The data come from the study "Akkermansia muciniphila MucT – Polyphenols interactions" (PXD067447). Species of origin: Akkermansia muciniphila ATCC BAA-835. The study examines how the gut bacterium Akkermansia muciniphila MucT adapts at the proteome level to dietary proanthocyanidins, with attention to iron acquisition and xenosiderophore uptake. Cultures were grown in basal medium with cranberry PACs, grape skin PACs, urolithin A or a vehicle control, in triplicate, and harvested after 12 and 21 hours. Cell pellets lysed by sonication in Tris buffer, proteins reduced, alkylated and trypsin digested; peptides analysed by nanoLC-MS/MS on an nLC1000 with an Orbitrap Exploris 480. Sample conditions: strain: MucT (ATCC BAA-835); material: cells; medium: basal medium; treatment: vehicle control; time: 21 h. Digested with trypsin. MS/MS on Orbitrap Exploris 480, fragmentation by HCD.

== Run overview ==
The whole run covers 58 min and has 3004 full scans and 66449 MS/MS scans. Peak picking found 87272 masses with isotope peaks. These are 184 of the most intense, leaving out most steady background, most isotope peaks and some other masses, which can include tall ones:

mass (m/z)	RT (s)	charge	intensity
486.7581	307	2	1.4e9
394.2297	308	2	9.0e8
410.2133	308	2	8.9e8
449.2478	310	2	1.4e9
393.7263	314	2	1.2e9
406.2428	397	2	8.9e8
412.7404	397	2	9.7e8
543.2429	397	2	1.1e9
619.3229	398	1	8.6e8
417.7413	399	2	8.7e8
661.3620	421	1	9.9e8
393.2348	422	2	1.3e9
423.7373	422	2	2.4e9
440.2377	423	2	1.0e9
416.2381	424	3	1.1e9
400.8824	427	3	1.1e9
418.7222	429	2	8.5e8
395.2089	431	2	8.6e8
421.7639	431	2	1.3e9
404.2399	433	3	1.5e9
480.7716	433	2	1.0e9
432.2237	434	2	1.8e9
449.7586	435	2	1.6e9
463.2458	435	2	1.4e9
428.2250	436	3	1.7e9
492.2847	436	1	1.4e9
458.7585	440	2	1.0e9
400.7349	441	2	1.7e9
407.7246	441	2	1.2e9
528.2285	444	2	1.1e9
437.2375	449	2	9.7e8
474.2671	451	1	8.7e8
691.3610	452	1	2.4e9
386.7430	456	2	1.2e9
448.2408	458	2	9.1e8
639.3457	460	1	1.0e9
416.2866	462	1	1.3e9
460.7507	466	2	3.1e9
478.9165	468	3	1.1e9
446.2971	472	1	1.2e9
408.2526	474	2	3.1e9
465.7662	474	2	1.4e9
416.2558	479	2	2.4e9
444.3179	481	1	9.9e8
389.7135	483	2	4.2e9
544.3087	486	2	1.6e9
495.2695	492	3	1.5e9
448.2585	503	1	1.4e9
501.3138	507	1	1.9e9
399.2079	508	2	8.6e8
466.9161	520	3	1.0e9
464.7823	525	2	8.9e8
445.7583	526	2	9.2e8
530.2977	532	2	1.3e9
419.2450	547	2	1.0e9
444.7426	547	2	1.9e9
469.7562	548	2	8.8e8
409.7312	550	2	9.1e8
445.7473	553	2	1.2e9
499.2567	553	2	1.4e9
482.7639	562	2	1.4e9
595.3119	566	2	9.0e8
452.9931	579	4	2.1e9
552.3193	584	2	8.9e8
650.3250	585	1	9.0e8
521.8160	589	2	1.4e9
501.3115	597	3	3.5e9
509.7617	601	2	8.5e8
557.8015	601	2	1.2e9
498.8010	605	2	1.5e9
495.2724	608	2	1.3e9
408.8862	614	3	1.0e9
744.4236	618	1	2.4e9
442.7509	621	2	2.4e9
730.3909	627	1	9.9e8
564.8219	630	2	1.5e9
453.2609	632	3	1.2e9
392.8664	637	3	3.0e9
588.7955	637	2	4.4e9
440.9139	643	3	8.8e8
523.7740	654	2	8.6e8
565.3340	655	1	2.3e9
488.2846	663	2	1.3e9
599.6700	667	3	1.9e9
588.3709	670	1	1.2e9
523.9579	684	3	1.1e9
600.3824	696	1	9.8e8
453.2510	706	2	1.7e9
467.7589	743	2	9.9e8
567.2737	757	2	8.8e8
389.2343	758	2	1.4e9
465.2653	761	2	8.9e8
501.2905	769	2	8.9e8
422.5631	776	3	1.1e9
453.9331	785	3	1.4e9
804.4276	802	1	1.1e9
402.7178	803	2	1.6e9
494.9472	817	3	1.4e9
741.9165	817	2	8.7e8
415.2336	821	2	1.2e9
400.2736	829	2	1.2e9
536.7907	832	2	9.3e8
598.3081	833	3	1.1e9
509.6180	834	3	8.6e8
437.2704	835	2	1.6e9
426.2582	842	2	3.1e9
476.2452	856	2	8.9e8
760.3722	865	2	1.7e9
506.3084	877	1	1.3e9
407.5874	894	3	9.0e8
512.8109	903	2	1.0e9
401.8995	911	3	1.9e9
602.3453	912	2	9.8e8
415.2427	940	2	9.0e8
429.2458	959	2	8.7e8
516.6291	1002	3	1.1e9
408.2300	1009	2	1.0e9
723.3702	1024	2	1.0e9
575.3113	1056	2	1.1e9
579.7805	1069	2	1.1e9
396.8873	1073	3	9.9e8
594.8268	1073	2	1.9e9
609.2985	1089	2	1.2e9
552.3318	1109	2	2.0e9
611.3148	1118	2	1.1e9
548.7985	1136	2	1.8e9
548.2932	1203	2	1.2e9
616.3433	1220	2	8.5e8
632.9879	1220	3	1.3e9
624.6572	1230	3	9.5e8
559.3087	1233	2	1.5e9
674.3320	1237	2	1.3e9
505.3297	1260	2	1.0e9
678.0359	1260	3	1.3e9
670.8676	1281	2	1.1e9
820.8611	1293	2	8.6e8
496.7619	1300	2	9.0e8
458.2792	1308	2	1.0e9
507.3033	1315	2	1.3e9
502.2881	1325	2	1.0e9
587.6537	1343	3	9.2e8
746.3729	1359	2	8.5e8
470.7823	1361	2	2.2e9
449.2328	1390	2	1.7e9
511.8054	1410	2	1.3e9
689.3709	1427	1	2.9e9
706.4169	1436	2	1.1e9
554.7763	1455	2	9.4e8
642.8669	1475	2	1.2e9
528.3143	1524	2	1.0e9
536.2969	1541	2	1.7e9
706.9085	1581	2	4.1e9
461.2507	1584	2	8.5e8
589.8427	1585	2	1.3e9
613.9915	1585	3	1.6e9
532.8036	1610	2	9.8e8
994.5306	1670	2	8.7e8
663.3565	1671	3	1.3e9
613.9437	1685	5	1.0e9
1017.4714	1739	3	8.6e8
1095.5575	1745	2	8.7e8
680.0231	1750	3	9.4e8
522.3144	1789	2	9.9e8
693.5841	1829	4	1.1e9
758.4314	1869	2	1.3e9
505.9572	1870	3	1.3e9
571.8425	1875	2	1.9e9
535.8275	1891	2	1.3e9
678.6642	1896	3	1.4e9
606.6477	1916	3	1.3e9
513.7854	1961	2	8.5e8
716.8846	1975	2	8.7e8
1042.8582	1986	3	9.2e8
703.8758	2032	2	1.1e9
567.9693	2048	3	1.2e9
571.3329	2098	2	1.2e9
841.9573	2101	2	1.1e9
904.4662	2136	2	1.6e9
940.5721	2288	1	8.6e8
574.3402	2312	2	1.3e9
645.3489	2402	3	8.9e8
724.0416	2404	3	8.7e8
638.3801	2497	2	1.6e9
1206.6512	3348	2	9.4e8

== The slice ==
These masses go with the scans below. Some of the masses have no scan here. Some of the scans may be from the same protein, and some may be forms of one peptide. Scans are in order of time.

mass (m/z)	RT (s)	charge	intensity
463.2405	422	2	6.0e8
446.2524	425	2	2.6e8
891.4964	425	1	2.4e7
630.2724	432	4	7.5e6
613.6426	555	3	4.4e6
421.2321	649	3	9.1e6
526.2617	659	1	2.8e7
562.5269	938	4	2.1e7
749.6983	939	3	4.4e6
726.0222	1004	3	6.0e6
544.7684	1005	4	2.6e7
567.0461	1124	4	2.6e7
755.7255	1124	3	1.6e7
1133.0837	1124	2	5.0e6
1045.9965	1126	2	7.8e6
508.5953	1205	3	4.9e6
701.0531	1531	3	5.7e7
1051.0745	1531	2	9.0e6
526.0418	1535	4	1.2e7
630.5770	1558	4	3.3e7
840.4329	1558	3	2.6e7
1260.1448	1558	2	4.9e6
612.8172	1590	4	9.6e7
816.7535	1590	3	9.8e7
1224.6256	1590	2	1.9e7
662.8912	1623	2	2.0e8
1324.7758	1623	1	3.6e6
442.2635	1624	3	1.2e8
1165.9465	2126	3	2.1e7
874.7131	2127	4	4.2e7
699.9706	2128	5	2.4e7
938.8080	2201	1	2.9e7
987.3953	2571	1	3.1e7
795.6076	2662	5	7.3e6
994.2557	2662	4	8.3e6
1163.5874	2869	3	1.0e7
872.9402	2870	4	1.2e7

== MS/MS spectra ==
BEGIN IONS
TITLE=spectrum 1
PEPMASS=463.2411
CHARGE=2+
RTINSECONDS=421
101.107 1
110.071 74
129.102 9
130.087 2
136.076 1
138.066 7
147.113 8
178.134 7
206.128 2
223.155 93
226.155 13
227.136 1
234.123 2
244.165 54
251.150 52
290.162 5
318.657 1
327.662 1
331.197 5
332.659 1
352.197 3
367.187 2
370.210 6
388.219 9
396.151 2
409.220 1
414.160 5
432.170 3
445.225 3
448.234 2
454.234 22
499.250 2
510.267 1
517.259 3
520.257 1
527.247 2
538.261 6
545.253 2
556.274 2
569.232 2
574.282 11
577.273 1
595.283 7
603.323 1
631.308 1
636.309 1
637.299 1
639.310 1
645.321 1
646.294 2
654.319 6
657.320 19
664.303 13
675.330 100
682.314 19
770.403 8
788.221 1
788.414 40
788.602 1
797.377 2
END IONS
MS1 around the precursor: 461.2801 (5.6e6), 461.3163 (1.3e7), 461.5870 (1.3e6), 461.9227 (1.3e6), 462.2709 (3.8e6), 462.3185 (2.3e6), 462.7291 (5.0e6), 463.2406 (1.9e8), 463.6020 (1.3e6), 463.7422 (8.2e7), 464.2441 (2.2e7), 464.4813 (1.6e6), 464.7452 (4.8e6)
Peptide candidates:
  HITGEGSPK (uncertain)
  HLTGEGSPK (uncertain)
Annotation for the leading candidate:
K immonium	101.107
H immonium	110.071
y1-H2O	129.102
y1-NH3	130.087
y1	147.113
a2	223.155
y2-H2O	226.155
y2-NH3	227.136
y2	244.165
b2	251.150
y3	331.197
b7-H2O^2	332.659
b3	352.197
y4-H2O	370.210
y4	388.219
b4	409.220
precursor-H2O^2	454.234
y5-H2O	499.250
a5	510.267
y5	517.259
b5	538.261
y6-H2O	556.274
y6	574.282
b6-H2O	577.273
b6	595.283
a7	654.319
y7-H2O	657.320
b7-H2O	664.303
y7	675.330
b7	682.314
y8-H2O	770.403
y8	788.414

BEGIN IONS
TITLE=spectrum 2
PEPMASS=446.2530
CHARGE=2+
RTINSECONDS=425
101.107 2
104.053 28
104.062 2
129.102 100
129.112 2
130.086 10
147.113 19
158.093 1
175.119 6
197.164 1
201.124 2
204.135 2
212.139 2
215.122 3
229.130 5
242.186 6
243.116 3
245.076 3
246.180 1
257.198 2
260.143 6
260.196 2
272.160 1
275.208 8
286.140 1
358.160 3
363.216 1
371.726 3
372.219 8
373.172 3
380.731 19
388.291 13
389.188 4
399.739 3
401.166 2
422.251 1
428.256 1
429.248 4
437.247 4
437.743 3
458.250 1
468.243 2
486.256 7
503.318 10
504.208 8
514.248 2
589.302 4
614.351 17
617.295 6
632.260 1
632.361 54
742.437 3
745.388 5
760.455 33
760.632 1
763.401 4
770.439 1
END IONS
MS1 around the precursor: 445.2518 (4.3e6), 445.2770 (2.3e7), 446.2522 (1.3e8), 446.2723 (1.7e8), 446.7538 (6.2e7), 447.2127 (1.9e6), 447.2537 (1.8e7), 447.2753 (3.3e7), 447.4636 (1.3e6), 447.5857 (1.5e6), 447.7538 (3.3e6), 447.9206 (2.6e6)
Peptide candidates:
  MKEDLKK (secure)
Annotation:
K immonium	101.107
M immonium	104.053
y1-H2O	129.102
y1-NH3	130.086
y1	147.113
internal LK	242.186
b2-NH3	243.116
internal ED	245.076
y2-H2O	257.198
b2	260.143
y2	275.208
internal EDL	358.160
y6-H2O^2	371.726
y6-NH3^2	372.219
internal KED	373.172
y6^2	380.731
y3	388.291
b3	389.188
precursor-H2O^2	437.247
precursor-NH3^2	437.743
internal KEDL	486.256
y4	503.318
b4	504.208
a5	589.302
y5-H2O	614.351
b5	617.295
y5	632.361
b6	745.388
y6	760.455

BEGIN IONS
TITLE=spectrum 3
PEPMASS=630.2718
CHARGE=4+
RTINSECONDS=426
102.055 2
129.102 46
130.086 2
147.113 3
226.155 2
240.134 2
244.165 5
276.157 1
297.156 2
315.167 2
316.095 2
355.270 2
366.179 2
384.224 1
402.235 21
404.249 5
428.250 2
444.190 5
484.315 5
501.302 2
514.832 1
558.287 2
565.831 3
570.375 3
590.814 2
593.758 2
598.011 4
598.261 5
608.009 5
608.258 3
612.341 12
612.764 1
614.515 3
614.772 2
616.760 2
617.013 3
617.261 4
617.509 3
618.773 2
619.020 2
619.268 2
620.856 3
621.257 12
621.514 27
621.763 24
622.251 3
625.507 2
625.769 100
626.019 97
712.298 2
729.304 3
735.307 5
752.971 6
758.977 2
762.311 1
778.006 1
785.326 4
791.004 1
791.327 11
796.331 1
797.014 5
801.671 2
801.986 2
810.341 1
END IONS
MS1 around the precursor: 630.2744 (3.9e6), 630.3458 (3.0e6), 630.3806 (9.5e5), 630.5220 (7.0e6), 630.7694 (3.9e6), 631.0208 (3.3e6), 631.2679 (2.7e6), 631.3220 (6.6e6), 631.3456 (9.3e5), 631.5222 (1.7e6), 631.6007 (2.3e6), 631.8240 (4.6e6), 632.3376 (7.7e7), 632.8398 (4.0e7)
Peptide candidates: unassigned

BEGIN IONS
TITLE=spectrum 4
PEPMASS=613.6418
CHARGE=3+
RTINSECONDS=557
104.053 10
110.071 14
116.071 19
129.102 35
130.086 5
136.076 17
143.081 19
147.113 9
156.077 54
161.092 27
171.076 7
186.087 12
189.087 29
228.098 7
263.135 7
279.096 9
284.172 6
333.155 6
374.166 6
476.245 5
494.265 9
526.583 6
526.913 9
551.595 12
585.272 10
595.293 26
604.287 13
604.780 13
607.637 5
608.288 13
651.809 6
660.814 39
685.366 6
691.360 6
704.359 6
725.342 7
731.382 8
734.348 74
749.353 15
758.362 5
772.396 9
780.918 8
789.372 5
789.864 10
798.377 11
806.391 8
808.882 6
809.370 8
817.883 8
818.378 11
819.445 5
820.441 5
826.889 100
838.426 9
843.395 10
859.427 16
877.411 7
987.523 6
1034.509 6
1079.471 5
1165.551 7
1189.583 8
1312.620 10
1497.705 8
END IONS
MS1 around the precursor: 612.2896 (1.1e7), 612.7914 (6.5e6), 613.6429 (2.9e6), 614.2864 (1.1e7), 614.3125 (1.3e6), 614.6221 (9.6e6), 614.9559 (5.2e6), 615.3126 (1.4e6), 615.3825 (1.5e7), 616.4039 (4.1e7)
Peptide candidates:
  YDVNKDGKLDSEEKAK (probable)
Annotation:
y1-H2O	129.102
y1-NH3	130.086
Y immonium	136.076
y1	147.113
b2	279.096
precursor-H2O^3	607.637
y6	691.360
y13^2	731.382
y14-NH3^2	772.396
y14^2	780.918
y7-NH3	789.372
y7	806.391
y15^2	838.426

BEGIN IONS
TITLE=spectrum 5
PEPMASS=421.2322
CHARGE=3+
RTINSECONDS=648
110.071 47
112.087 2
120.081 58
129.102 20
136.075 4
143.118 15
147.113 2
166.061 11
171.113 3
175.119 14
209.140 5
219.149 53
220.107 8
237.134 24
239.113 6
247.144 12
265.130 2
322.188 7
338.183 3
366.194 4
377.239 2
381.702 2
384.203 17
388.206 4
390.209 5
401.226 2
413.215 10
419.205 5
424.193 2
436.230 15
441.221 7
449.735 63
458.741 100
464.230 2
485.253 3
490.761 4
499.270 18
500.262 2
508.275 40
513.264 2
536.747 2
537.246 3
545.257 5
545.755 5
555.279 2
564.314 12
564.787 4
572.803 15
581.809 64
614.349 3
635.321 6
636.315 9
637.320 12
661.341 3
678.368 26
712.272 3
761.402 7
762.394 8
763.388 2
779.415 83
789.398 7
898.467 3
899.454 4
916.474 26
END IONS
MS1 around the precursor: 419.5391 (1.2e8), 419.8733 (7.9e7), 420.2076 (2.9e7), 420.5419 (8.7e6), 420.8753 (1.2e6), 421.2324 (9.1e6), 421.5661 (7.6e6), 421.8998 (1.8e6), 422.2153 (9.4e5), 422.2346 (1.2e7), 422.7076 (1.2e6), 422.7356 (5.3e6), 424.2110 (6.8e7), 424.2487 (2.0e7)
Peptide candidates:
  VFVHTNKNFR (secure)
Annotation:
H immonium	110.071
R-NH3 immonium	112.087
F immonium	120.081
y1	175.119
internal VH-CO	209.140
a2	219.149
internal VH	237.134
internal HT	239.113
b2	247.144
y2	322.188
internal VHT	338.183
y6-NH3^2	381.702
internal FVH	384.203
y9^3	388.206
y6^2	390.209
y3-NH3	419.205
y3	436.230
y7-H2O^2	449.735
y7^2	458.741
internal FVHT	485.253
y8-H2O^2	499.270
y8^2	508.275
y9-H2O^2	572.803
y9^2	581.809
y5-NH3	661.341
y5	678.368
y6-H2O	761.402
y6-NH3	762.394
y6	779.415
y7-H2O	898.467
y7-NH3	899.454
y7	916.474

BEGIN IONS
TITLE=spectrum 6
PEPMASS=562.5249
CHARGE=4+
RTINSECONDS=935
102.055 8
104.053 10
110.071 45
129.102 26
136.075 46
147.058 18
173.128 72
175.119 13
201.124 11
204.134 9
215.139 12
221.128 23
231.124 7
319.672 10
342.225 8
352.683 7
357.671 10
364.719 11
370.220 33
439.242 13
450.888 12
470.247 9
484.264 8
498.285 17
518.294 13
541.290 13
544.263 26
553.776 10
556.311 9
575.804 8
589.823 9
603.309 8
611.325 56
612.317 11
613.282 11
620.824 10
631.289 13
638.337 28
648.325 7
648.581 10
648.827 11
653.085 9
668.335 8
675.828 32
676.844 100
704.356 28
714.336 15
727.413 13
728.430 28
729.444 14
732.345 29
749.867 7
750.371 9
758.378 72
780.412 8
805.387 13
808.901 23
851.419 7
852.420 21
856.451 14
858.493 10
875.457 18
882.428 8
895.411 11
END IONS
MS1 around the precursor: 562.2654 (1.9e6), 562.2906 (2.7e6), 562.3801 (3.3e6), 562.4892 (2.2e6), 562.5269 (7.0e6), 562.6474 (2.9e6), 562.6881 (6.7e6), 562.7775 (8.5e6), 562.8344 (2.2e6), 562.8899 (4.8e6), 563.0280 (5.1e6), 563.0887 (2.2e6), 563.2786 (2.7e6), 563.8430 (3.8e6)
Peptide candidates:
  RGGVC(pam)STYMADRLQPGHTAR (favoured)
Annotation:
M immonium	104.053
H immonium	110.071
Y immonium	136.075
y1	175.119
y6^2	319.672
a4	342.225
b7-H2O^2	357.671
b4	370.220
y4	484.264
y9^2	518.294
y5	541.290
b5	544.263
y10^2	575.804
y11^2	611.325
b6-H2O	613.282
b6	631.289
y6	638.337
y12-NH3^2	668.335
y12^2	676.844
b7-H2O	714.336
b7	732.345
y13-NH3^2	749.867
y13-NH3^2 M+1	750.371
y13^2	758.378
b14^2	805.387
y14^2	808.901
y15^2	852.420
b16^2	882.428
b8	895.411

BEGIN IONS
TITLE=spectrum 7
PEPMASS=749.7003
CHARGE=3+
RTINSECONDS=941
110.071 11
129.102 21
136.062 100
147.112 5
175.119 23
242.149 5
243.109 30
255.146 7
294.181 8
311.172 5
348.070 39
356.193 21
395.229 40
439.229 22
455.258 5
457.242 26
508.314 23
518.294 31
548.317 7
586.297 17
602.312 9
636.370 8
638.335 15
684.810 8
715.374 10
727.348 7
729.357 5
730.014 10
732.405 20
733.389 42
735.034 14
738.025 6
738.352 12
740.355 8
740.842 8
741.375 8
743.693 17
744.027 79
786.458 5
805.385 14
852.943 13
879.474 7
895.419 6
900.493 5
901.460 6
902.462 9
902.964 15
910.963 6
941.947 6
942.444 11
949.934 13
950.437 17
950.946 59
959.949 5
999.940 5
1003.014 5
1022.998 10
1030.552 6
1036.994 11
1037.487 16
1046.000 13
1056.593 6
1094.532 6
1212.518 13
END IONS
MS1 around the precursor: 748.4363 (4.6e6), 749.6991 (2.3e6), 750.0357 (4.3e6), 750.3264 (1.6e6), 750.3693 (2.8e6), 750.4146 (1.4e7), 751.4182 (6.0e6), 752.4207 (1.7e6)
Peptide candidates:
  RGGVC(pam)STYMADRLQPGHTAR (outside chance)
Annotation:
H immonium	110.071
y1	175.119
y9^2	518.294
y11-H2O^2	602.312
y6	638.335
b12^2	684.810
precursor-H2O^3	743.693
precursor-NH3^3	744.027
b14^2	805.385
y8	879.474
b8	895.419
b17-H2O^2	941.947
b17-NH3^2	942.444
b17^2	950.946
b19^2	1036.994
y19-NH3^2	1037.487
y19^2	1046.000
b11	1212.518

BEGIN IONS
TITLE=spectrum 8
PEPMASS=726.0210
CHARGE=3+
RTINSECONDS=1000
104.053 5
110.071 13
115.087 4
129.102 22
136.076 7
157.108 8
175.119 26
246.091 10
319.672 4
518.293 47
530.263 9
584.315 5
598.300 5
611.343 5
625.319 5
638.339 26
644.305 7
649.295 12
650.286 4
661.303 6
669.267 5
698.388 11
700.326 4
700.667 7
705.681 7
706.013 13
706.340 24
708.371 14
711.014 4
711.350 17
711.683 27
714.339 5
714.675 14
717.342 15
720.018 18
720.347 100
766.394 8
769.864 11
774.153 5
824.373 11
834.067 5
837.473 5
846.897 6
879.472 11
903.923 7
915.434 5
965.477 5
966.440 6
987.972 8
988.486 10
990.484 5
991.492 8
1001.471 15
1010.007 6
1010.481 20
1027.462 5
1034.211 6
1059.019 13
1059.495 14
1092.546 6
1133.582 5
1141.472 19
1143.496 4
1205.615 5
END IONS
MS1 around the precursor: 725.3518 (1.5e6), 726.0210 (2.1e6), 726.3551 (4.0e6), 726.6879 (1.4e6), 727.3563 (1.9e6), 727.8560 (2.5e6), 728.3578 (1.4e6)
Peptide candidates:
  RGGVCSTYMADRLQPGHTAR (secure)
Annotation:
M immonium	104.053
H immonium	110.071
Y immonium	136.076
y1-H2O	157.108
y1	175.119
y6^2	319.672
y9^2	518.293
y6	638.339
b12^2	649.295
b7	661.303
precursor-H2O^3	720.018
precursor-NH3^3	720.347
y7	766.394
b14^2	769.864
b8	824.373
b16^2	846.897
y8	879.472
y16^2	903.923
b17^2	915.434
b19^2	1001.471
y19^2	1010.481
y10-NH3	1133.582
b11	1141.472

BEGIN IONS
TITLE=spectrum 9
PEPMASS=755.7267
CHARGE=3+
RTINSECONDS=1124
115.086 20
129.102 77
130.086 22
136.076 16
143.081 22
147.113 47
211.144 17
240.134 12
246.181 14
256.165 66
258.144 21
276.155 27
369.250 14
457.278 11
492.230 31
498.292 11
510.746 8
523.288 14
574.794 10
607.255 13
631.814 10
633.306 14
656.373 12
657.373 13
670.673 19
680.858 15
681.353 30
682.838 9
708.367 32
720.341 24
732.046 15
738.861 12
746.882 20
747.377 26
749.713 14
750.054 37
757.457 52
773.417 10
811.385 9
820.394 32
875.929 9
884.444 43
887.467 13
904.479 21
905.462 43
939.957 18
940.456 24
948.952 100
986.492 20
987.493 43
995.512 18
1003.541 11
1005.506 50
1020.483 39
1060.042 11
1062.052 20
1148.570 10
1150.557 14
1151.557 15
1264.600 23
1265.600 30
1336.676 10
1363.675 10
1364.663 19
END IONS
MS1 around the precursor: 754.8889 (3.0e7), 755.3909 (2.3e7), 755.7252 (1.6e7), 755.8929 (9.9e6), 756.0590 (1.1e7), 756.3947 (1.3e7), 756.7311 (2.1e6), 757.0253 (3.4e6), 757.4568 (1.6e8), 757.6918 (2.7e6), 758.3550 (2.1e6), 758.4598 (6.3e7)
Peptide candidates:
  AALLEKYDVNKDGKLDSEEK (secure)
Annotation:
a2	115.086
y1-H2O	129.102
y1-NH3	130.086
Y immonium	136.076
b2	143.081
y1	147.113
b3	256.165
y2-H2O	258.144
y2	276.155
b4	369.250
y4	492.230
b5	498.292
y9^2	510.746
y10^2	574.794
y5	607.255
y11^2	631.814
y17^3	670.673
b12^2	680.858
y12^2	681.353
y18^3	708.367
y6	720.341
y19^3	732.046
y13^2	738.861
precursor-NH3^3	750.054
b14^2	773.417
y14-H2O^2	811.385
y14^2	820.394
y15-NH3^2	875.929
y15^2	884.444
b16^2	887.467
b8	904.479
y8	905.462
y16-H2O^2	939.957
y16-NH3^2	940.456
b18^2	995.512
b9	1003.541
y17^2	1005.506
y9	1020.483
y18^2	1062.052
y10	1148.570

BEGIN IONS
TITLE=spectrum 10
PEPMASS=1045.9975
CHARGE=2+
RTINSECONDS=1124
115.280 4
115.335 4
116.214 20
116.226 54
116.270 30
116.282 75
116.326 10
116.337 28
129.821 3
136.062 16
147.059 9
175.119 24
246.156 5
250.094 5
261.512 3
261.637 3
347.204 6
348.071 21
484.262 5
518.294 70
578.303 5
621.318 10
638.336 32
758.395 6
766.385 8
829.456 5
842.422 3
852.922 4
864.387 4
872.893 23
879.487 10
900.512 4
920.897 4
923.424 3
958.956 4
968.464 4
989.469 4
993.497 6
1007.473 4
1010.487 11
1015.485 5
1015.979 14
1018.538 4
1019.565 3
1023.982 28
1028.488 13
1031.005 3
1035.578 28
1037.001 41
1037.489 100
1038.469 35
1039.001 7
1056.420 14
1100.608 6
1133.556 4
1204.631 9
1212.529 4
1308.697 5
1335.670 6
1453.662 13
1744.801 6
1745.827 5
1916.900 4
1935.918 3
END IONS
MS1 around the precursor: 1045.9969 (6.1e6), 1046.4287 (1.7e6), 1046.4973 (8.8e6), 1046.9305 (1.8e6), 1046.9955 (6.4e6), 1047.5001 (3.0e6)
Peptide candidates:
  GGVC(pam)STYMADRLQPGHTAR (outside chance)
Annotation:
y1	175.119
y2	246.156
y3	347.204
y4	484.262
y9^2	518.294
y6-NH3	621.318
y6	638.336
y7	766.385
b16-NH3^2	864.387
b16^2	872.893
y8	879.487
b17^2	923.424
b18^2	958.956
y9-NH3	1018.538
y9	1035.578
precursor-H2O^2	1037.001
precursor-NH3^2	1037.489
b10	1056.420
y11-NH3	1204.631
b11	1212.529
y12-NH3	1335.670
b13	1453.662
b16	1744.801
b18	1916.900

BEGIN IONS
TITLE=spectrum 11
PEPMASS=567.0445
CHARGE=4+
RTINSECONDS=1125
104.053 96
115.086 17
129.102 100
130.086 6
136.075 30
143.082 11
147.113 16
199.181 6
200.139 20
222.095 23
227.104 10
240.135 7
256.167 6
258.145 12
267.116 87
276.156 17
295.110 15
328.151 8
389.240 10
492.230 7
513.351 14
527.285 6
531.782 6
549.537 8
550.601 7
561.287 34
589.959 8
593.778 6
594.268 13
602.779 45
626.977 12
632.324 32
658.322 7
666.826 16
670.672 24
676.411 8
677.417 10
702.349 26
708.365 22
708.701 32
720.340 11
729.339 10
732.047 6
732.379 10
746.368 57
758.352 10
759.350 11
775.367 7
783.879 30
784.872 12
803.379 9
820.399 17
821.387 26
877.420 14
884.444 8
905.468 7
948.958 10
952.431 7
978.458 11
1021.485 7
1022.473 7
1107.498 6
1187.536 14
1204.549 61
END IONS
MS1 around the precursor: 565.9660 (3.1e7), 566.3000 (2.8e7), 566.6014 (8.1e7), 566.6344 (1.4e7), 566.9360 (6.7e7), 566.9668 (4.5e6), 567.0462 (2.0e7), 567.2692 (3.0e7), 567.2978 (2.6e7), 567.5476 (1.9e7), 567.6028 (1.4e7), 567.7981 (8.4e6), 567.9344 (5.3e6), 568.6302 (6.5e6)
Same neutral mass as scan 9, at another charge and at about the same time. Shared peaks include that scan's y4, y6, y8, y14^2, y15^2, y17^3, y18^3 and y19^3.
Peptide candidates:
  AALLEKYDVNKDGKLDSEEK (secure)
Annotation:
a2	115.086
y1-H2O	129.102
y1-NH3	130.086
Y immonium	136.075
b2	143.082
y1	147.113
b3	256.167
y2-H2O	258.145
y2	276.156
y4	492.230
y15^3	589.959
y17^3	670.672
y18^3	708.365
y18^3 M+1	708.701
y6	720.340
y19^3	732.047
y19^3 M+1	732.379
y14^2	820.399
y15^2	884.444
y8	905.468
y16^2	948.958

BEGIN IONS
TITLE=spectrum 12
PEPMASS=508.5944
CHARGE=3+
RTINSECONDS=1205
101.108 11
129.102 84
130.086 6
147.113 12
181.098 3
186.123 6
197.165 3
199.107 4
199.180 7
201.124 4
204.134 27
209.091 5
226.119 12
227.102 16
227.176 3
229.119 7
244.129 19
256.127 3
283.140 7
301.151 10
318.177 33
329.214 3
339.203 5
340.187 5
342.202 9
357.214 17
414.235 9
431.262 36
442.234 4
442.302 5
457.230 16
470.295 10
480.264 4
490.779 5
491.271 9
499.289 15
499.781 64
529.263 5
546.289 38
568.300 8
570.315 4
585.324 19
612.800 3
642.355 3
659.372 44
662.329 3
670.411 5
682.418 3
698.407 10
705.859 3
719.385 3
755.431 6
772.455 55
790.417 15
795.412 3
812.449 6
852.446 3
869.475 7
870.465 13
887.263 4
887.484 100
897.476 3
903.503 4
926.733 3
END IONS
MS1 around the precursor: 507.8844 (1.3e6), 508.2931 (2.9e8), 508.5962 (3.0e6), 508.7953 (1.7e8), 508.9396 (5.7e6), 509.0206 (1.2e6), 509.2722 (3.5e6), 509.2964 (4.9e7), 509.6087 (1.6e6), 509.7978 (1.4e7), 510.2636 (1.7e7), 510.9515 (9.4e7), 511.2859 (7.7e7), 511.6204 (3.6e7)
Peptide candidates: no reliable match
A peptide near this m/z would explain some peaks: KDLLDINGK [z=2] - y1 147.113, y2 204.134, b2 244.129, y3 318.177, b3 357.214, y4 431.262, b4 470.295, y5 546.289, b5 585.324, y6 659.372, b6 698.407, y7 772.455, b7 812.449, b8 869.475, y8 887.484

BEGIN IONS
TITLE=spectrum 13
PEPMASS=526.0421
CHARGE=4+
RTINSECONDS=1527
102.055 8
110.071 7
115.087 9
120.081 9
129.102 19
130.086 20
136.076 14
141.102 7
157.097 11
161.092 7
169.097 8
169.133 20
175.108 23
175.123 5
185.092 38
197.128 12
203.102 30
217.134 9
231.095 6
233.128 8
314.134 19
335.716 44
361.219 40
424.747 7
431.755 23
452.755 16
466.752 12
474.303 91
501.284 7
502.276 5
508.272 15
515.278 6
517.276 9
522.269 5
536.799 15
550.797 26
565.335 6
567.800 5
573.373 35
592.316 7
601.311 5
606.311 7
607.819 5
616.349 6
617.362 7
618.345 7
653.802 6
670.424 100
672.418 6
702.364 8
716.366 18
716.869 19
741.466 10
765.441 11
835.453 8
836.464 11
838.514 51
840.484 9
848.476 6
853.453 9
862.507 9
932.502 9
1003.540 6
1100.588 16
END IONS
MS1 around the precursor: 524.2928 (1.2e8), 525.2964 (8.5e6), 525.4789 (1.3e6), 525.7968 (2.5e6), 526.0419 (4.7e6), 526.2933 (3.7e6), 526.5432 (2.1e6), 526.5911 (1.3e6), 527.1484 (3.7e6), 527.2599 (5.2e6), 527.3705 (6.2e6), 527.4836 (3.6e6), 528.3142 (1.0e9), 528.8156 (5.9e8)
Peptide candidates:
  TTEPYGKKNPFPAPVLSVR (probable)
Annotation:
E immonium	102.055
F immonium	120.081
Y immonium	136.076
internal PA-CO	141.102
internal PA	169.097
internal PV-CO	169.133
a2	175.108
b2-H2O	185.092
internal PV	197.128
b2	203.102
internal TE	231.095
b3-H2O	314.134
y6^2	335.716
y3	361.219
y4	474.303
internal PAPVLS	565.335
y5	573.373
y6	670.424
b13^2	716.366
b13^2 M+1	716.869
y7	741.466
y8	838.514

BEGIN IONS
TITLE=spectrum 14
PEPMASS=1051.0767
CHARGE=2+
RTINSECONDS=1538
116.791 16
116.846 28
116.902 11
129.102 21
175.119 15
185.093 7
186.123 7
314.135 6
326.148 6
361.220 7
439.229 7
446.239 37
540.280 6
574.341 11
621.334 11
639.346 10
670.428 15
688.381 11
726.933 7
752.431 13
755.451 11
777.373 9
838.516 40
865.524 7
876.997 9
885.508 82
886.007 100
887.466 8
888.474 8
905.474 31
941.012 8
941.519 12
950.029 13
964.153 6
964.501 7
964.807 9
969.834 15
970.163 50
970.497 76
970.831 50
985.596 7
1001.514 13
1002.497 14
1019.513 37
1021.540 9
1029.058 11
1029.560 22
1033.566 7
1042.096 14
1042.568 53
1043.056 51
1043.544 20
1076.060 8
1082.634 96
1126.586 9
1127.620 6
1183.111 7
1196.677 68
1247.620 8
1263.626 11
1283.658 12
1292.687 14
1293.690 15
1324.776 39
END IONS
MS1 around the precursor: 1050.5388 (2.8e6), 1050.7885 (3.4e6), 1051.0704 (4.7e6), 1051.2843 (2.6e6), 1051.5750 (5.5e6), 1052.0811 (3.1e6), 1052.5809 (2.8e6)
The same neutral mass as scan 13, in a different charge state and at about the same time. The peaks in common include that scan's y3, y6 and y8.
Peptide candidates:
  TTEPYGKKNPFPAPVLSVR (secure)
Annotation:
y1	175.119
b2-H2O	185.093
internal GK	186.123
b3-H2O	314.135
y3	361.220
internal PYGK	446.239
y6	670.428
internal PYGKKN	688.381
y13^2	726.933
y14^2	755.451
b7	777.373
y8	838.516
y16-NH3^2	876.997
y16^2	885.508
y16^2 M+1	886.007
b8-H2O	887.466
b8-H2O M+1	888.474
b8	905.474
y17-NH3^2	941.519
y17^2	950.029
b9-H2O	1001.514
b9-NH3	1002.497
b9	1019.513
precursor-NH3^2	1042.568
y10	1082.634
y11	1196.677
b11	1263.626
y12	1324.776

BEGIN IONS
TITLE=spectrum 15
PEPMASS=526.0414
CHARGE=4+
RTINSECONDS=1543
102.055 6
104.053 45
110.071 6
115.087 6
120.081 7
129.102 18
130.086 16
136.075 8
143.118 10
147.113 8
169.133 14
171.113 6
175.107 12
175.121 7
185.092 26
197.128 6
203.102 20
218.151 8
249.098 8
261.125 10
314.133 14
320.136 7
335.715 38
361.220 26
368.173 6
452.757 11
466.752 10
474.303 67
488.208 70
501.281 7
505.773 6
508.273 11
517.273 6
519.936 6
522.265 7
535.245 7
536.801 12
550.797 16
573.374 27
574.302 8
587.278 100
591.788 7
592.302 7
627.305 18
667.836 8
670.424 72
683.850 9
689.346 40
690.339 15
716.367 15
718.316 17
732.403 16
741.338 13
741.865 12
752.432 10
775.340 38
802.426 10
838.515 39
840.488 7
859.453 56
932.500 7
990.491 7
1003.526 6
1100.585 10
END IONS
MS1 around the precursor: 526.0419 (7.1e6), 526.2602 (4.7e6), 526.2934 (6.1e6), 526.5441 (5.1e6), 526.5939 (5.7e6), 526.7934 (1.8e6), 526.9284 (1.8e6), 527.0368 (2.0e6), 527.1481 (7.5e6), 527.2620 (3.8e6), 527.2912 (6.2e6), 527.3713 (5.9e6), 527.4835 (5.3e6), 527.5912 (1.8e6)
Same neutral mass as scan 14, at another charge and at about the same time. Recurring here: that scan's y1, y3, y6 and y8.
Peptide candidates:
  TTEPYGKKNPFPAPVLSVR (probable)
Annotation:
E immonium	102.055
F immonium	120.081
Y immonium	136.075
a2	175.107
y1	175.121
b2-H2O	185.092
b2	203.102
b3-H2O	314.133
y6^2	335.715
y3	361.220
y4	474.303
y5	573.374
y6	670.424
b13^2	716.367
y8	838.515

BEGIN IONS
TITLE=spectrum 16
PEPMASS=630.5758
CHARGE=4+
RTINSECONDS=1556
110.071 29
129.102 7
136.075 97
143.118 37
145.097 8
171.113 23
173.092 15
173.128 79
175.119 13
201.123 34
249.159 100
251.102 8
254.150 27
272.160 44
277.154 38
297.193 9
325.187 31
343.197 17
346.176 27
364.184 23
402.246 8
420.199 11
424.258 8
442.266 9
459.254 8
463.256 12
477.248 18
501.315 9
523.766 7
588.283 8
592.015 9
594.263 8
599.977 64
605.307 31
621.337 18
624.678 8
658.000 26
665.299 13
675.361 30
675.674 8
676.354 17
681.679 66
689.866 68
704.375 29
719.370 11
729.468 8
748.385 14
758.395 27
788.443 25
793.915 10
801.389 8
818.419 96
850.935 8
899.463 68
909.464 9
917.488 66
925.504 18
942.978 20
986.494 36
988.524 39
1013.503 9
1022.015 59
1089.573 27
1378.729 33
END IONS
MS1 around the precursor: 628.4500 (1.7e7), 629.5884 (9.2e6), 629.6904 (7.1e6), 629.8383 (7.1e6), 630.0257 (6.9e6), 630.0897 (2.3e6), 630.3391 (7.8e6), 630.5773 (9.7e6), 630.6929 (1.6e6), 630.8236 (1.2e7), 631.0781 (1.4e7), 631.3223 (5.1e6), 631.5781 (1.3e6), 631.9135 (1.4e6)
Peptide candidates:
  LYSIASSPNAHPEQVHLC(pam)VGAVR (probable)
Annotation:
H immonium	110.071
Y immonium	136.075
internal AV-CO	143.118
internal AV	171.113
internal SI-CO	173.128
y1	175.119
internal SI	201.123
a2	249.159
internal YS	251.102
internal SIA-H2O	254.150
internal SIA	272.160
b2	277.154
b3-H2O	346.176
b3	364.184
y4	402.246
internal PNAH	420.199
y8^2	463.256
y5	501.315
y16^3	599.977
y18^3	658.000
y6	675.361
y19^3	681.679
y12^2	689.866
internal PEQVHL	704.375
y20^3	719.370
y21^3	748.385
y13^2	758.395
y7	788.443
y14^2	793.915
y15^2	850.935
y16^2	899.463
y8	925.504
y17^2	942.978
y18^2	986.494
y19-NH3^2	1013.503
y19^2	1022.015
y12	1378.729

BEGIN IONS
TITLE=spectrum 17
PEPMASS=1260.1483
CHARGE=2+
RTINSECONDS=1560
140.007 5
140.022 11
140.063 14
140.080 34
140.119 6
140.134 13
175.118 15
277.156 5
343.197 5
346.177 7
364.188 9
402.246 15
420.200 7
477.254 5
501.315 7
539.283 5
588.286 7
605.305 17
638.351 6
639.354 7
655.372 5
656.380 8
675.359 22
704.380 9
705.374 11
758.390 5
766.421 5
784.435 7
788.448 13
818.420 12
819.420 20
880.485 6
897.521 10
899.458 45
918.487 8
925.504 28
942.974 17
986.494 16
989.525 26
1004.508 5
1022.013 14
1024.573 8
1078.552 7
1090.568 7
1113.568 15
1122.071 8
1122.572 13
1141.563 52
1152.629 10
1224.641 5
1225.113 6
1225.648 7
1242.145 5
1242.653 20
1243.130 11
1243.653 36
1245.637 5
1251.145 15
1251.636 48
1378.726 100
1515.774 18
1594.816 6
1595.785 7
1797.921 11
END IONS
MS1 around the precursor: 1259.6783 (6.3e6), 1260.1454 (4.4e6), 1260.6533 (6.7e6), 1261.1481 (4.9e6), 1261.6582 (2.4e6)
Same neutral mass as scan 16, in a different charge state and at about the same time. Shared peaks include that scan's y7, y8, y12, y13^2, y16^2, y17^2, y18^2 and y19^2.
Peptide candidates:
  LYSIASSPNAHPEQVHLC(pam)VGAVR (probable)
Annotation:
y1	175.118
b2	277.156
b3-H2O	346.177
b3	364.188
y4	402.246
internal PNAH	420.200
y5	501.315
y6	675.359
y13^2	758.390
y7	788.448
b8	819.420
y16^2	899.458
y8	925.504
y17^2	942.974
y18^2	986.494
b10	1004.508
y19^2	1022.013
y9	1024.573
y20^2	1078.552
y21-NH3^2	1113.568
y21^2	1122.071
y21^2 M+1	1122.572
b11	1141.563
y10	1152.629
precursor-H2O^2	1251.145
precursor-NH3^2	1251.636
y12	1378.726
y13	1515.774
y16	1797.921

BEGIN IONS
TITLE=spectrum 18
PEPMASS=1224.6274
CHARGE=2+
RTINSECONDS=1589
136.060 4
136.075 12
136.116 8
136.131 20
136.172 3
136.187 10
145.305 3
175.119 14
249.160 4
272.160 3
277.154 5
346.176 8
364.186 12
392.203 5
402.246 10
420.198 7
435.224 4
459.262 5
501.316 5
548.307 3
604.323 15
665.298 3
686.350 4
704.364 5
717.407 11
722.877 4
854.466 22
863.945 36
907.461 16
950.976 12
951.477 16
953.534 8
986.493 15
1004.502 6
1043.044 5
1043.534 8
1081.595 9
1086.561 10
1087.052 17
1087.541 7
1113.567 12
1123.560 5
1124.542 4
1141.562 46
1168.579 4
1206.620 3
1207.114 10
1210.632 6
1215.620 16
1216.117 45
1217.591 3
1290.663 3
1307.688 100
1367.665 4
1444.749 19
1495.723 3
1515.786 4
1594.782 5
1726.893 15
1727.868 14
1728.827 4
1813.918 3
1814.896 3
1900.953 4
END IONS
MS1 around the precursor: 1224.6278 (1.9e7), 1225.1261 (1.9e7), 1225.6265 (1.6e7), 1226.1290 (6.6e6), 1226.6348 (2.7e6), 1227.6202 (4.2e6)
Relative to scan 16, this peptide measures about 71.03 Da lighter. Shared peaks include that scan's b2, b3, y1, y4 and y5. Moved by the same mass, divided by the ion's charge: scan 16's y6 to 604.323, y7 to 717.407, y8 to 854.466, y12 to 1307.688, y13^2 to 722.877.
Peptide candidates:
  LYSIASSPNAHPEQVHLCVGAVR (secure)
Annotation:
Y immonium	136.075
y1	175.119
a2	249.160
internal SIA	272.160
b2	277.154
b3-H2O	346.176
b3	364.186
y4	402.246
internal PNAH	420.198
internal YSIA	435.224
b4-H2O	459.262
y5	501.316
b5	548.307
y6	604.323
b7-H2O	704.364
y7	717.407
y13^2	722.877
y8	854.466
y16^2	863.945
y17^2	907.461
y18^2	950.976
y18^2 M+1	951.477
y9	953.534
y19^2	986.493
b10	1004.502
y20^2	1043.044
y10	1081.595
y21^2	1086.561
a11	1113.567
b11-H2O	1123.560
b11-NH3	1124.542
b11	1141.562
y11	1210.632
precursor-H2O^2	1215.620
precursor-NH3^2	1216.117
y12-NH3	1290.663
y12	1307.688
b13	1367.665
y13	1444.749
b14	1495.723
y14	1515.786
b15	1594.782
y16	1726.893
y17	1813.918
y18	1900.953

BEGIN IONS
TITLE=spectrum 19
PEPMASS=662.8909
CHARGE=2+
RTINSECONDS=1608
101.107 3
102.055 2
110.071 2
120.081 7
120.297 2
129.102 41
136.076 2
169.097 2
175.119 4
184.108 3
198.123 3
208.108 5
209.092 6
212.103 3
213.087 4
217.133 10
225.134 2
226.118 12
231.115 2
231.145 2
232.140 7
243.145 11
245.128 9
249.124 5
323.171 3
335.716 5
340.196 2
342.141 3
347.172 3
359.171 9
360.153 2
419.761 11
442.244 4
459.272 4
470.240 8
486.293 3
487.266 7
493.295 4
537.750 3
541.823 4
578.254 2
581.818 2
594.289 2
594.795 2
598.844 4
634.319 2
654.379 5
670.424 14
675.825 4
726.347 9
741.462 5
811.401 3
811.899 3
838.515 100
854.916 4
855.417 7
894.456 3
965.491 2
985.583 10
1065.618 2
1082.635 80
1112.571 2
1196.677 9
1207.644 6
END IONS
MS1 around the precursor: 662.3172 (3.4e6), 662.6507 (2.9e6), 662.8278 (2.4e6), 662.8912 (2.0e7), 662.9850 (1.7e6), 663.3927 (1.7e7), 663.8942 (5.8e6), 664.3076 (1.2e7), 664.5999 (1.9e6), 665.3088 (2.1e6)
Compared with scan 15, the neutral mass is about 776.37 Da lighter. The peaks in common include scan 15's y1, y6, y6^2 and y8.
Peptide candidates:
  KNPFPAPVLSVR (secure)
Annotation:
a1	101.107
F immonium	120.081
internal PA	169.097
y1	175.119
internal NP-CO	184.108
internal NP	212.103
internal PF-CO	217.133
b2-H2O	225.134
b2-NH3	226.118
b2	243.145
internal PF	245.128
b3-NH3	323.171
y6^2	335.716
b3	340.196
internal NPF	359.171
y8^2	419.761
a4	459.272
b4-NH3	470.240
b4	487.266
y9^2	493.295
y10^2	541.823
y11^2	598.844
precursor-NH3^2	654.379
y6	670.424
y7	741.462
y8	838.515
y9	985.583
y10-NH3	1065.618
y10	1082.635
y11	1196.677

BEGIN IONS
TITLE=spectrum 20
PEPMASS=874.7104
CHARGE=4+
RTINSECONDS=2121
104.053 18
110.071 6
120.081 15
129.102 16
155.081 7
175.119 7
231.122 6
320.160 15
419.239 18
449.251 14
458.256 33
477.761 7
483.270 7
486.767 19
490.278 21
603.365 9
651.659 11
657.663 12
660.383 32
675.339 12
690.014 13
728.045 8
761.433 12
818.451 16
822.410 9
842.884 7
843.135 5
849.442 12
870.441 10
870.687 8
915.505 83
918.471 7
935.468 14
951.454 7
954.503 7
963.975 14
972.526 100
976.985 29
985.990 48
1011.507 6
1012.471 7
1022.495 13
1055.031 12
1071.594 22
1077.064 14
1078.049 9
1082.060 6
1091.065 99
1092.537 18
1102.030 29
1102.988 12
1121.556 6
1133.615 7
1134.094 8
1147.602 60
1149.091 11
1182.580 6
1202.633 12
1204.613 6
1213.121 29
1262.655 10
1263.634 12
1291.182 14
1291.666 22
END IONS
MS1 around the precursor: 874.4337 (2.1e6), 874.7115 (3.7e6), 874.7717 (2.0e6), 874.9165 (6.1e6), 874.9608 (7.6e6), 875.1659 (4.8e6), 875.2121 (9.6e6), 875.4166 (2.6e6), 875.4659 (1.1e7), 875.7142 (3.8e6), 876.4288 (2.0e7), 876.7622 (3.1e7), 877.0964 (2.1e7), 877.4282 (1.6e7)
Peptide candidates:
  VFVHTNKNFRLPEDGDTPIIMVGPGTGIAPFR (secure)
Annotation:
M immonium	104.053
H immonium	110.071
F immonium	120.081
internal GP	155.081
y1	175.119
y3	419.239
y9-H2O^2	449.251
y9^2	458.256
y10-H2O^2	477.761
b4	483.270
y10^2	486.767
y4	490.278
y5	603.365
b17^3	657.663
y6	660.383
b18^3	690.014
y7	761.433
y8	818.451
b14^2	849.442
y9	915.505
b16^2	935.468
y10	972.526
b17-H2O^2	976.985
b17^2	985.990
y11	1071.594
b19-H2O^2	1082.060
b19^2	1091.065
b20^2	1147.602
y12	1202.633
b21-NH3^2	1204.613
b21^2	1213.121
b22^2	1262.655
Another precursor seems to contribute: TSGMTDKYQFEVSADGKNWTKVAEGEFSNLR [z=4] - y7 822.410, y8 951.454, y9 1022.495, y10 1121.556

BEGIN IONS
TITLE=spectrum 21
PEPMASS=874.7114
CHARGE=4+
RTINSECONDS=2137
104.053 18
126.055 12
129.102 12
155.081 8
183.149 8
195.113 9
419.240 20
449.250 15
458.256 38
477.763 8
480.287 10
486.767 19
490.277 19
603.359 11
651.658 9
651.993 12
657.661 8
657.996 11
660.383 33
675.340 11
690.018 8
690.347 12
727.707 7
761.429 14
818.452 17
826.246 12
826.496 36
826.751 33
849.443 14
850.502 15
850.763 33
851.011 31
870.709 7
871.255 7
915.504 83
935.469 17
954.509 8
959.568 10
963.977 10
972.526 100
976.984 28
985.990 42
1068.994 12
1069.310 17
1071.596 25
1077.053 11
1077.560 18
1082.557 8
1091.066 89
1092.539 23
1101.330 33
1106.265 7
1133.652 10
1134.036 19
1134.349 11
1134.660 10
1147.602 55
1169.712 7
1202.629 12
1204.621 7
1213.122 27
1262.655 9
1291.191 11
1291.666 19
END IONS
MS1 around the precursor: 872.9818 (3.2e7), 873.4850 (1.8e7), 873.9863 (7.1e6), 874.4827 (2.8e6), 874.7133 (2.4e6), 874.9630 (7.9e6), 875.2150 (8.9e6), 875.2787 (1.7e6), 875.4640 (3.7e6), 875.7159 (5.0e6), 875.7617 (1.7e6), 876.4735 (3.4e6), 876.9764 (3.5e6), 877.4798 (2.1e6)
The same precursor as scan 20 and at about the same time. Recurring here: that scan's y7, y8, y9, y9^2, y10, y10^2, y11 and y12.
Peptide candidates:
  VFVHTNKNFRLPEDGDTPIIMVGPGTGIAPFR (probable)
Annotation:
M immonium	104.053
internal GP	155.081
y3	419.240
y9-H2O^2	449.250
y9^2	458.256
y10-H2O^2	477.763
y10^2	486.767
y4	490.277
y5	603.359
b17^3	657.661
b17^3 M+1	657.996
y6	660.383
b18^3	690.018
b18^3 M+1	690.347
b19^3	727.707
y7	761.429
y8	818.452
b14^2	849.443
y9	915.504
b16^2	935.469
y10-H2O	954.509
y10	972.526
b17-H2O^2	976.984
b17^2	985.990
y11	1071.596
b19^2	1091.066
b20^2	1147.602
y12	1202.629
b21^2	1213.122
b22^2	1262.655

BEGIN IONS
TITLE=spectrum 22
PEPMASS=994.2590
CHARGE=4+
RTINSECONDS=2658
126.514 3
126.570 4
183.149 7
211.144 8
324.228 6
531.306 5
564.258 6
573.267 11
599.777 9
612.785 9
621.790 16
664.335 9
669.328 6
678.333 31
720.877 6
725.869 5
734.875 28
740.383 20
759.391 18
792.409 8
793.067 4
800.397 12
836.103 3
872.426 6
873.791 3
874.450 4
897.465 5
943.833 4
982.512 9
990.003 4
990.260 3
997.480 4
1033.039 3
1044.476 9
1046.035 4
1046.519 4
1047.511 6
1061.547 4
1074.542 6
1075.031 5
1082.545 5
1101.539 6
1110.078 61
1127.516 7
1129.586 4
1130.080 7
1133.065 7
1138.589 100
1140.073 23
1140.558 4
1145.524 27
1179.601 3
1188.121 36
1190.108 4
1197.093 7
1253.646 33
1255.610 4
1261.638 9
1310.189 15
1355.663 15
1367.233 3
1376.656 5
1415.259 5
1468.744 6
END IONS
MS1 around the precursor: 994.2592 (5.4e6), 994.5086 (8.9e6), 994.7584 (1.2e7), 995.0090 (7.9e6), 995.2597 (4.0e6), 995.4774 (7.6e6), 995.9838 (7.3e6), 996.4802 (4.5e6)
Peptide candidates:
  NFRLPEDGDTPIIMVGPGTGIAPFRAFWEERAASGAK (probable)
Annotation:
internal LP-CO	183.149
internal LP	211.144
internal PII	324.228
b4	531.306
b10-H2O^2	564.258
b10^2	573.267
b11-H2O^2	612.785
b11^2	621.790
b12-H2O^2	669.328
b12^2	678.333
b13-H2O^2	725.869
b13^2	734.875
y21^3	740.383
y22^3	759.391
y23^3	792.409
b14^2	800.397
y24^3	836.103
b7	872.426
y25^3	873.791
y16^2	897.465
y27^3	943.833
y18^2	982.512
precursor-NH3^4	990.003
precursor-NH3^4 M+1	990.260
b19-NH3^2	997.480
y19^2	1033.039
b9	1044.476
y20^2	1061.547
b21-NH3^2	1082.545
y21^2	1110.078
b10-H2O	1127.516
y22-H2O^2	1129.586
y22-NH3^2	1130.080
y22^2	1138.589
b10	1145.524
y23-NH3^2	1179.601
y23^2	1188.121
y24^2	1253.646
y25^2	1310.189
b12	1355.663
y27^2	1415.259
b13	1468.744

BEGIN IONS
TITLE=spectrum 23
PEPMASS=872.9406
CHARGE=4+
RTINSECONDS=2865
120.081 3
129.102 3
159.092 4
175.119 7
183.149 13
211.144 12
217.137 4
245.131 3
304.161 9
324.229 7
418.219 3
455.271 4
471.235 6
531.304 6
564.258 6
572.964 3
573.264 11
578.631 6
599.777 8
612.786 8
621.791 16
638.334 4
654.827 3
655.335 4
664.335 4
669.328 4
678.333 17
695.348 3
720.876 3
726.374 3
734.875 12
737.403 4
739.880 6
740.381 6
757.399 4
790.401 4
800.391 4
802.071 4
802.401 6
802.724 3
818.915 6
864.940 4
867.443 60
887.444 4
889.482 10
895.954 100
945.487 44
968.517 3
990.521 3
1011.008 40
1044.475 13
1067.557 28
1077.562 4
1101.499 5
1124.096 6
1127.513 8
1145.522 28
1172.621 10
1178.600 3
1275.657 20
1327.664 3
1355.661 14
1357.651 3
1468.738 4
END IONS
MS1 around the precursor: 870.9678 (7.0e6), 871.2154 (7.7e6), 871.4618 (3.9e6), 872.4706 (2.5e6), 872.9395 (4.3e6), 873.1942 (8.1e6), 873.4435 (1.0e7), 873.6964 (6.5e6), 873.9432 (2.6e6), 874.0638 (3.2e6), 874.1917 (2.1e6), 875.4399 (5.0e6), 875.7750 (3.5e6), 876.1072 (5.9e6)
Compared with scan 22, the neutral mass is about 485.27 Da lighter. The peaks in common include scan 22's b10, b10^2, b11^2, b12, b12^2, b13, b13^2 and b14^2. Shifted by that mass, divided by the ion's charge: that scan's y16^2 to 654.827 (y10^2 here), y18^2 to 739.880 (y12^2 here), y19^2 to 790.401 (y13^2 here), y20^2 to 818.915 (y14^2 here), y21^2 to 867.443 (y15^2 here).
Peptide candidates:
  NFRLPEDGDTPIIMVGPGTGIAPFRAFWEER (secure)
Annotation:
F immonium	120.081
W immonium	159.092
y1	175.119
internal LP-CO	183.149
internal LP	211.144
internal IM-CO	217.137
internal IM	245.131
y2	304.161
internal PII	324.229
b3	418.219
internal PIIM	455.271
b4	531.304
b10-H2O^2	564.258
b10^2	573.264
y15^3	578.631
b11-H2O^2	612.786
b11^2	621.791
y10^2	654.827
y10^2 M+1	655.335
b12-H2O^2	669.328
b12^2	678.333
b13^2	734.875
y12^2	739.880
y12^2 M+1	740.381
b6	757.399
y13^2	790.401
b14^2	800.391
y14^2	818.915
y15^2	867.443
y16-NH3^2	887.444
y16^2	895.954
y17^2	945.487
y18^2	1011.008
b9	1044.475
y19^2	1067.557
y20^2	1124.096
b10-H2O	1127.513
b10	1145.522
y21^2	1172.621
a12	1327.664
b12	1355.661
b13	1468.738

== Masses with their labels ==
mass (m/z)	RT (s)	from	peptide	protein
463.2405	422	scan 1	HITGEGSPK (I or L uncertain)	assimilatory sulfite reductase (NADPH) (B2UPJ1)
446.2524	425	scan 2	MKEDLKK	Uncharacterized protein (A0A2N8IDS2)
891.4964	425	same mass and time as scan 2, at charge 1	MKEDLKK	Uncharacterized protein (A0A2N8IDS2)
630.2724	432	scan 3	unknown	-
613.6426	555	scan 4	YDVNKDGKLDSEEKAK	Uncharacterized protein (A0A2N8IDS2)
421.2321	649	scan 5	VFVHTNKNFR	assimilatory sulfite reductase (NADPH) (B2UPJ1)
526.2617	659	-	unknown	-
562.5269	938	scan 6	RGGVC(pam)STYMADRLQPGHTAR (uncertain)	assimilatory sulfite reductase (NADPH) (B2UPJ1), if the peptide is right
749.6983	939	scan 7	RGGVC(pam)STYMADRLQPGHTAR (only a guess)	assimilatory sulfite reductase (NADPH) (B2UPJ1), if the peptide is right
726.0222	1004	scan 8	RGGVCSTYMADRLQPGHTAR	assimilatory sulfite reductase (NADPH) (B2UPJ1)
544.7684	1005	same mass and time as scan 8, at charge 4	RGGVCSTYMADRLQPGHTAR	assimilatory sulfite reductase (NADPH) (B2UPJ1)
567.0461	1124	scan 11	AALLEKYDVNKDGKLDSEEK	Uncharacterized protein (A0A2N8IDS2)
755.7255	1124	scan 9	AALLEKYDVNKDGKLDSEEK	Uncharacterized protein (A0A2N8IDS2)
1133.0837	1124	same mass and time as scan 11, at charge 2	AALLEKYDVNKDGKLDSEEK	Uncharacterized protein (A0A2N8IDS2)
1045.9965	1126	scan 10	GGVC(pam)STYMADRLQPGHTAR (only a guess)	assimilatory sulfite reductase (NADPH) (B2UPJ1), if the peptide is right
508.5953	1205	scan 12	unknown	-
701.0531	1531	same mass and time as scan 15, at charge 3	TTEPYGKKNPFPAPVLSVR	assimilatory sulfite reductase (NADPH) (B2UPJ1)
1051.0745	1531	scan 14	TTEPYGKKNPFPAPVLSVR	assimilatory sulfite reductase (NADPH) (B2UPJ1)
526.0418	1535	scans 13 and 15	TTEPYGKKNPFPAPVLSVR	assimilatory sulfite reductase (NADPH) (B2UPJ1)
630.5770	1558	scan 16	LYSIASSPNAHPEQVHLC(pam)VGAVR	assimilatory sulfite reductase (NADPH) (B2UPJ1)
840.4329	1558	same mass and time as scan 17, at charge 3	LYSIASSPNAHPEQVHLC(pam)VGAVR	assimilatory sulfite reductase (NADPH) (B2UPJ1)
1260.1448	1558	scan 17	LYSIASSPNAHPEQVHLC(pam)VGAVR	assimilatory sulfite reductase (NADPH) (B2UPJ1)
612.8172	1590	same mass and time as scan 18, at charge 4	LYSIASSPNAHPEQVHLCVGAVR	assimilatory sulfite reductase (NADPH) (B2UPJ1)
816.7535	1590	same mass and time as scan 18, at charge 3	LYSIASSPNAHPEQVHLCVGAVR	assimilatory sulfite reductase (NADPH) (B2UPJ1)
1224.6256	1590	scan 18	LYSIASSPNAHPEQVHLCVGAVR	assimilatory sulfite reductase (NADPH) (B2UPJ1)
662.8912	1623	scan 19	KNPFPAPVLSVR	assimilatory sulfite reductase (NADPH) (B2UPJ1)
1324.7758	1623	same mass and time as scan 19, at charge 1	KNPFPAPVLSVR	assimilatory sulfite reductase (NADPH) (B2UPJ1)
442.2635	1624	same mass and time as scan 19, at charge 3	KNPFPAPVLSVR	assimilatory sulfite reductase (NADPH) (B2UPJ1)
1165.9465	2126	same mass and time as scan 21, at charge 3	VFVHTNKNFRLPEDGDTPIIMVGPGTGIAPFR	assimilatory sulfite reductase (NADPH) (B2UPJ1)
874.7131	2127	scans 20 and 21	VFVHTNKNFRLPEDGDTPIIMVGPGTGIAPFR	assimilatory sulfite reductase (NADPH) (B2UPJ1)
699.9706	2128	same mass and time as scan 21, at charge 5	VFVHTNKNFRLPEDGDTPIIMVGPGTGIAPFR	assimilatory sulfite reductase (NADPH) (B2UPJ1)
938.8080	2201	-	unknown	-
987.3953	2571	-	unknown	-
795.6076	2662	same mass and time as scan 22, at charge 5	NFRLPEDGDTPIIMVGPGTGIAPFRAFWEERAASGAK	assimilatory sulfite reductase (NADPH) (B2UPJ1)
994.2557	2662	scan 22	NFRLPEDGDTPIIMVGPGTGIAPFRAFWEERAASGAK	assimilatory sulfite reductase (NADPH) (B2UPJ1)
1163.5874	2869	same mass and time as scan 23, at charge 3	NFRLPEDGDTPIIMVGPGTGIAPFRAFWEER	assimilatory sulfite reductase (NADPH) (B2UPJ1)
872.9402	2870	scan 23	NFRLPEDGDTPIIMVGPGTGIAPFRAFWEER	assimilatory sulfite reductase (NADPH) (B2UPJ1)

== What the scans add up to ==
- Scans 1, 5, 8, 13, 14, 15, 16, 17, 18, 19, 20, 21, 22 and 23: 9 peptides of assimilatory sulfite reductase (NADPH) (Amuc_0631, B2UPJ1). These scans cover residues 2-29, 165-187 and 195-258 of its 376 residues. Scans 6, 7 and 10 may belong here too.
- Scans 2, 4, 9 and 11: 3 peptides of Uncharacterized protein (CXT95_05930, A0A2N8IDS2). These scans cover residues 33-61 of its 77 residues.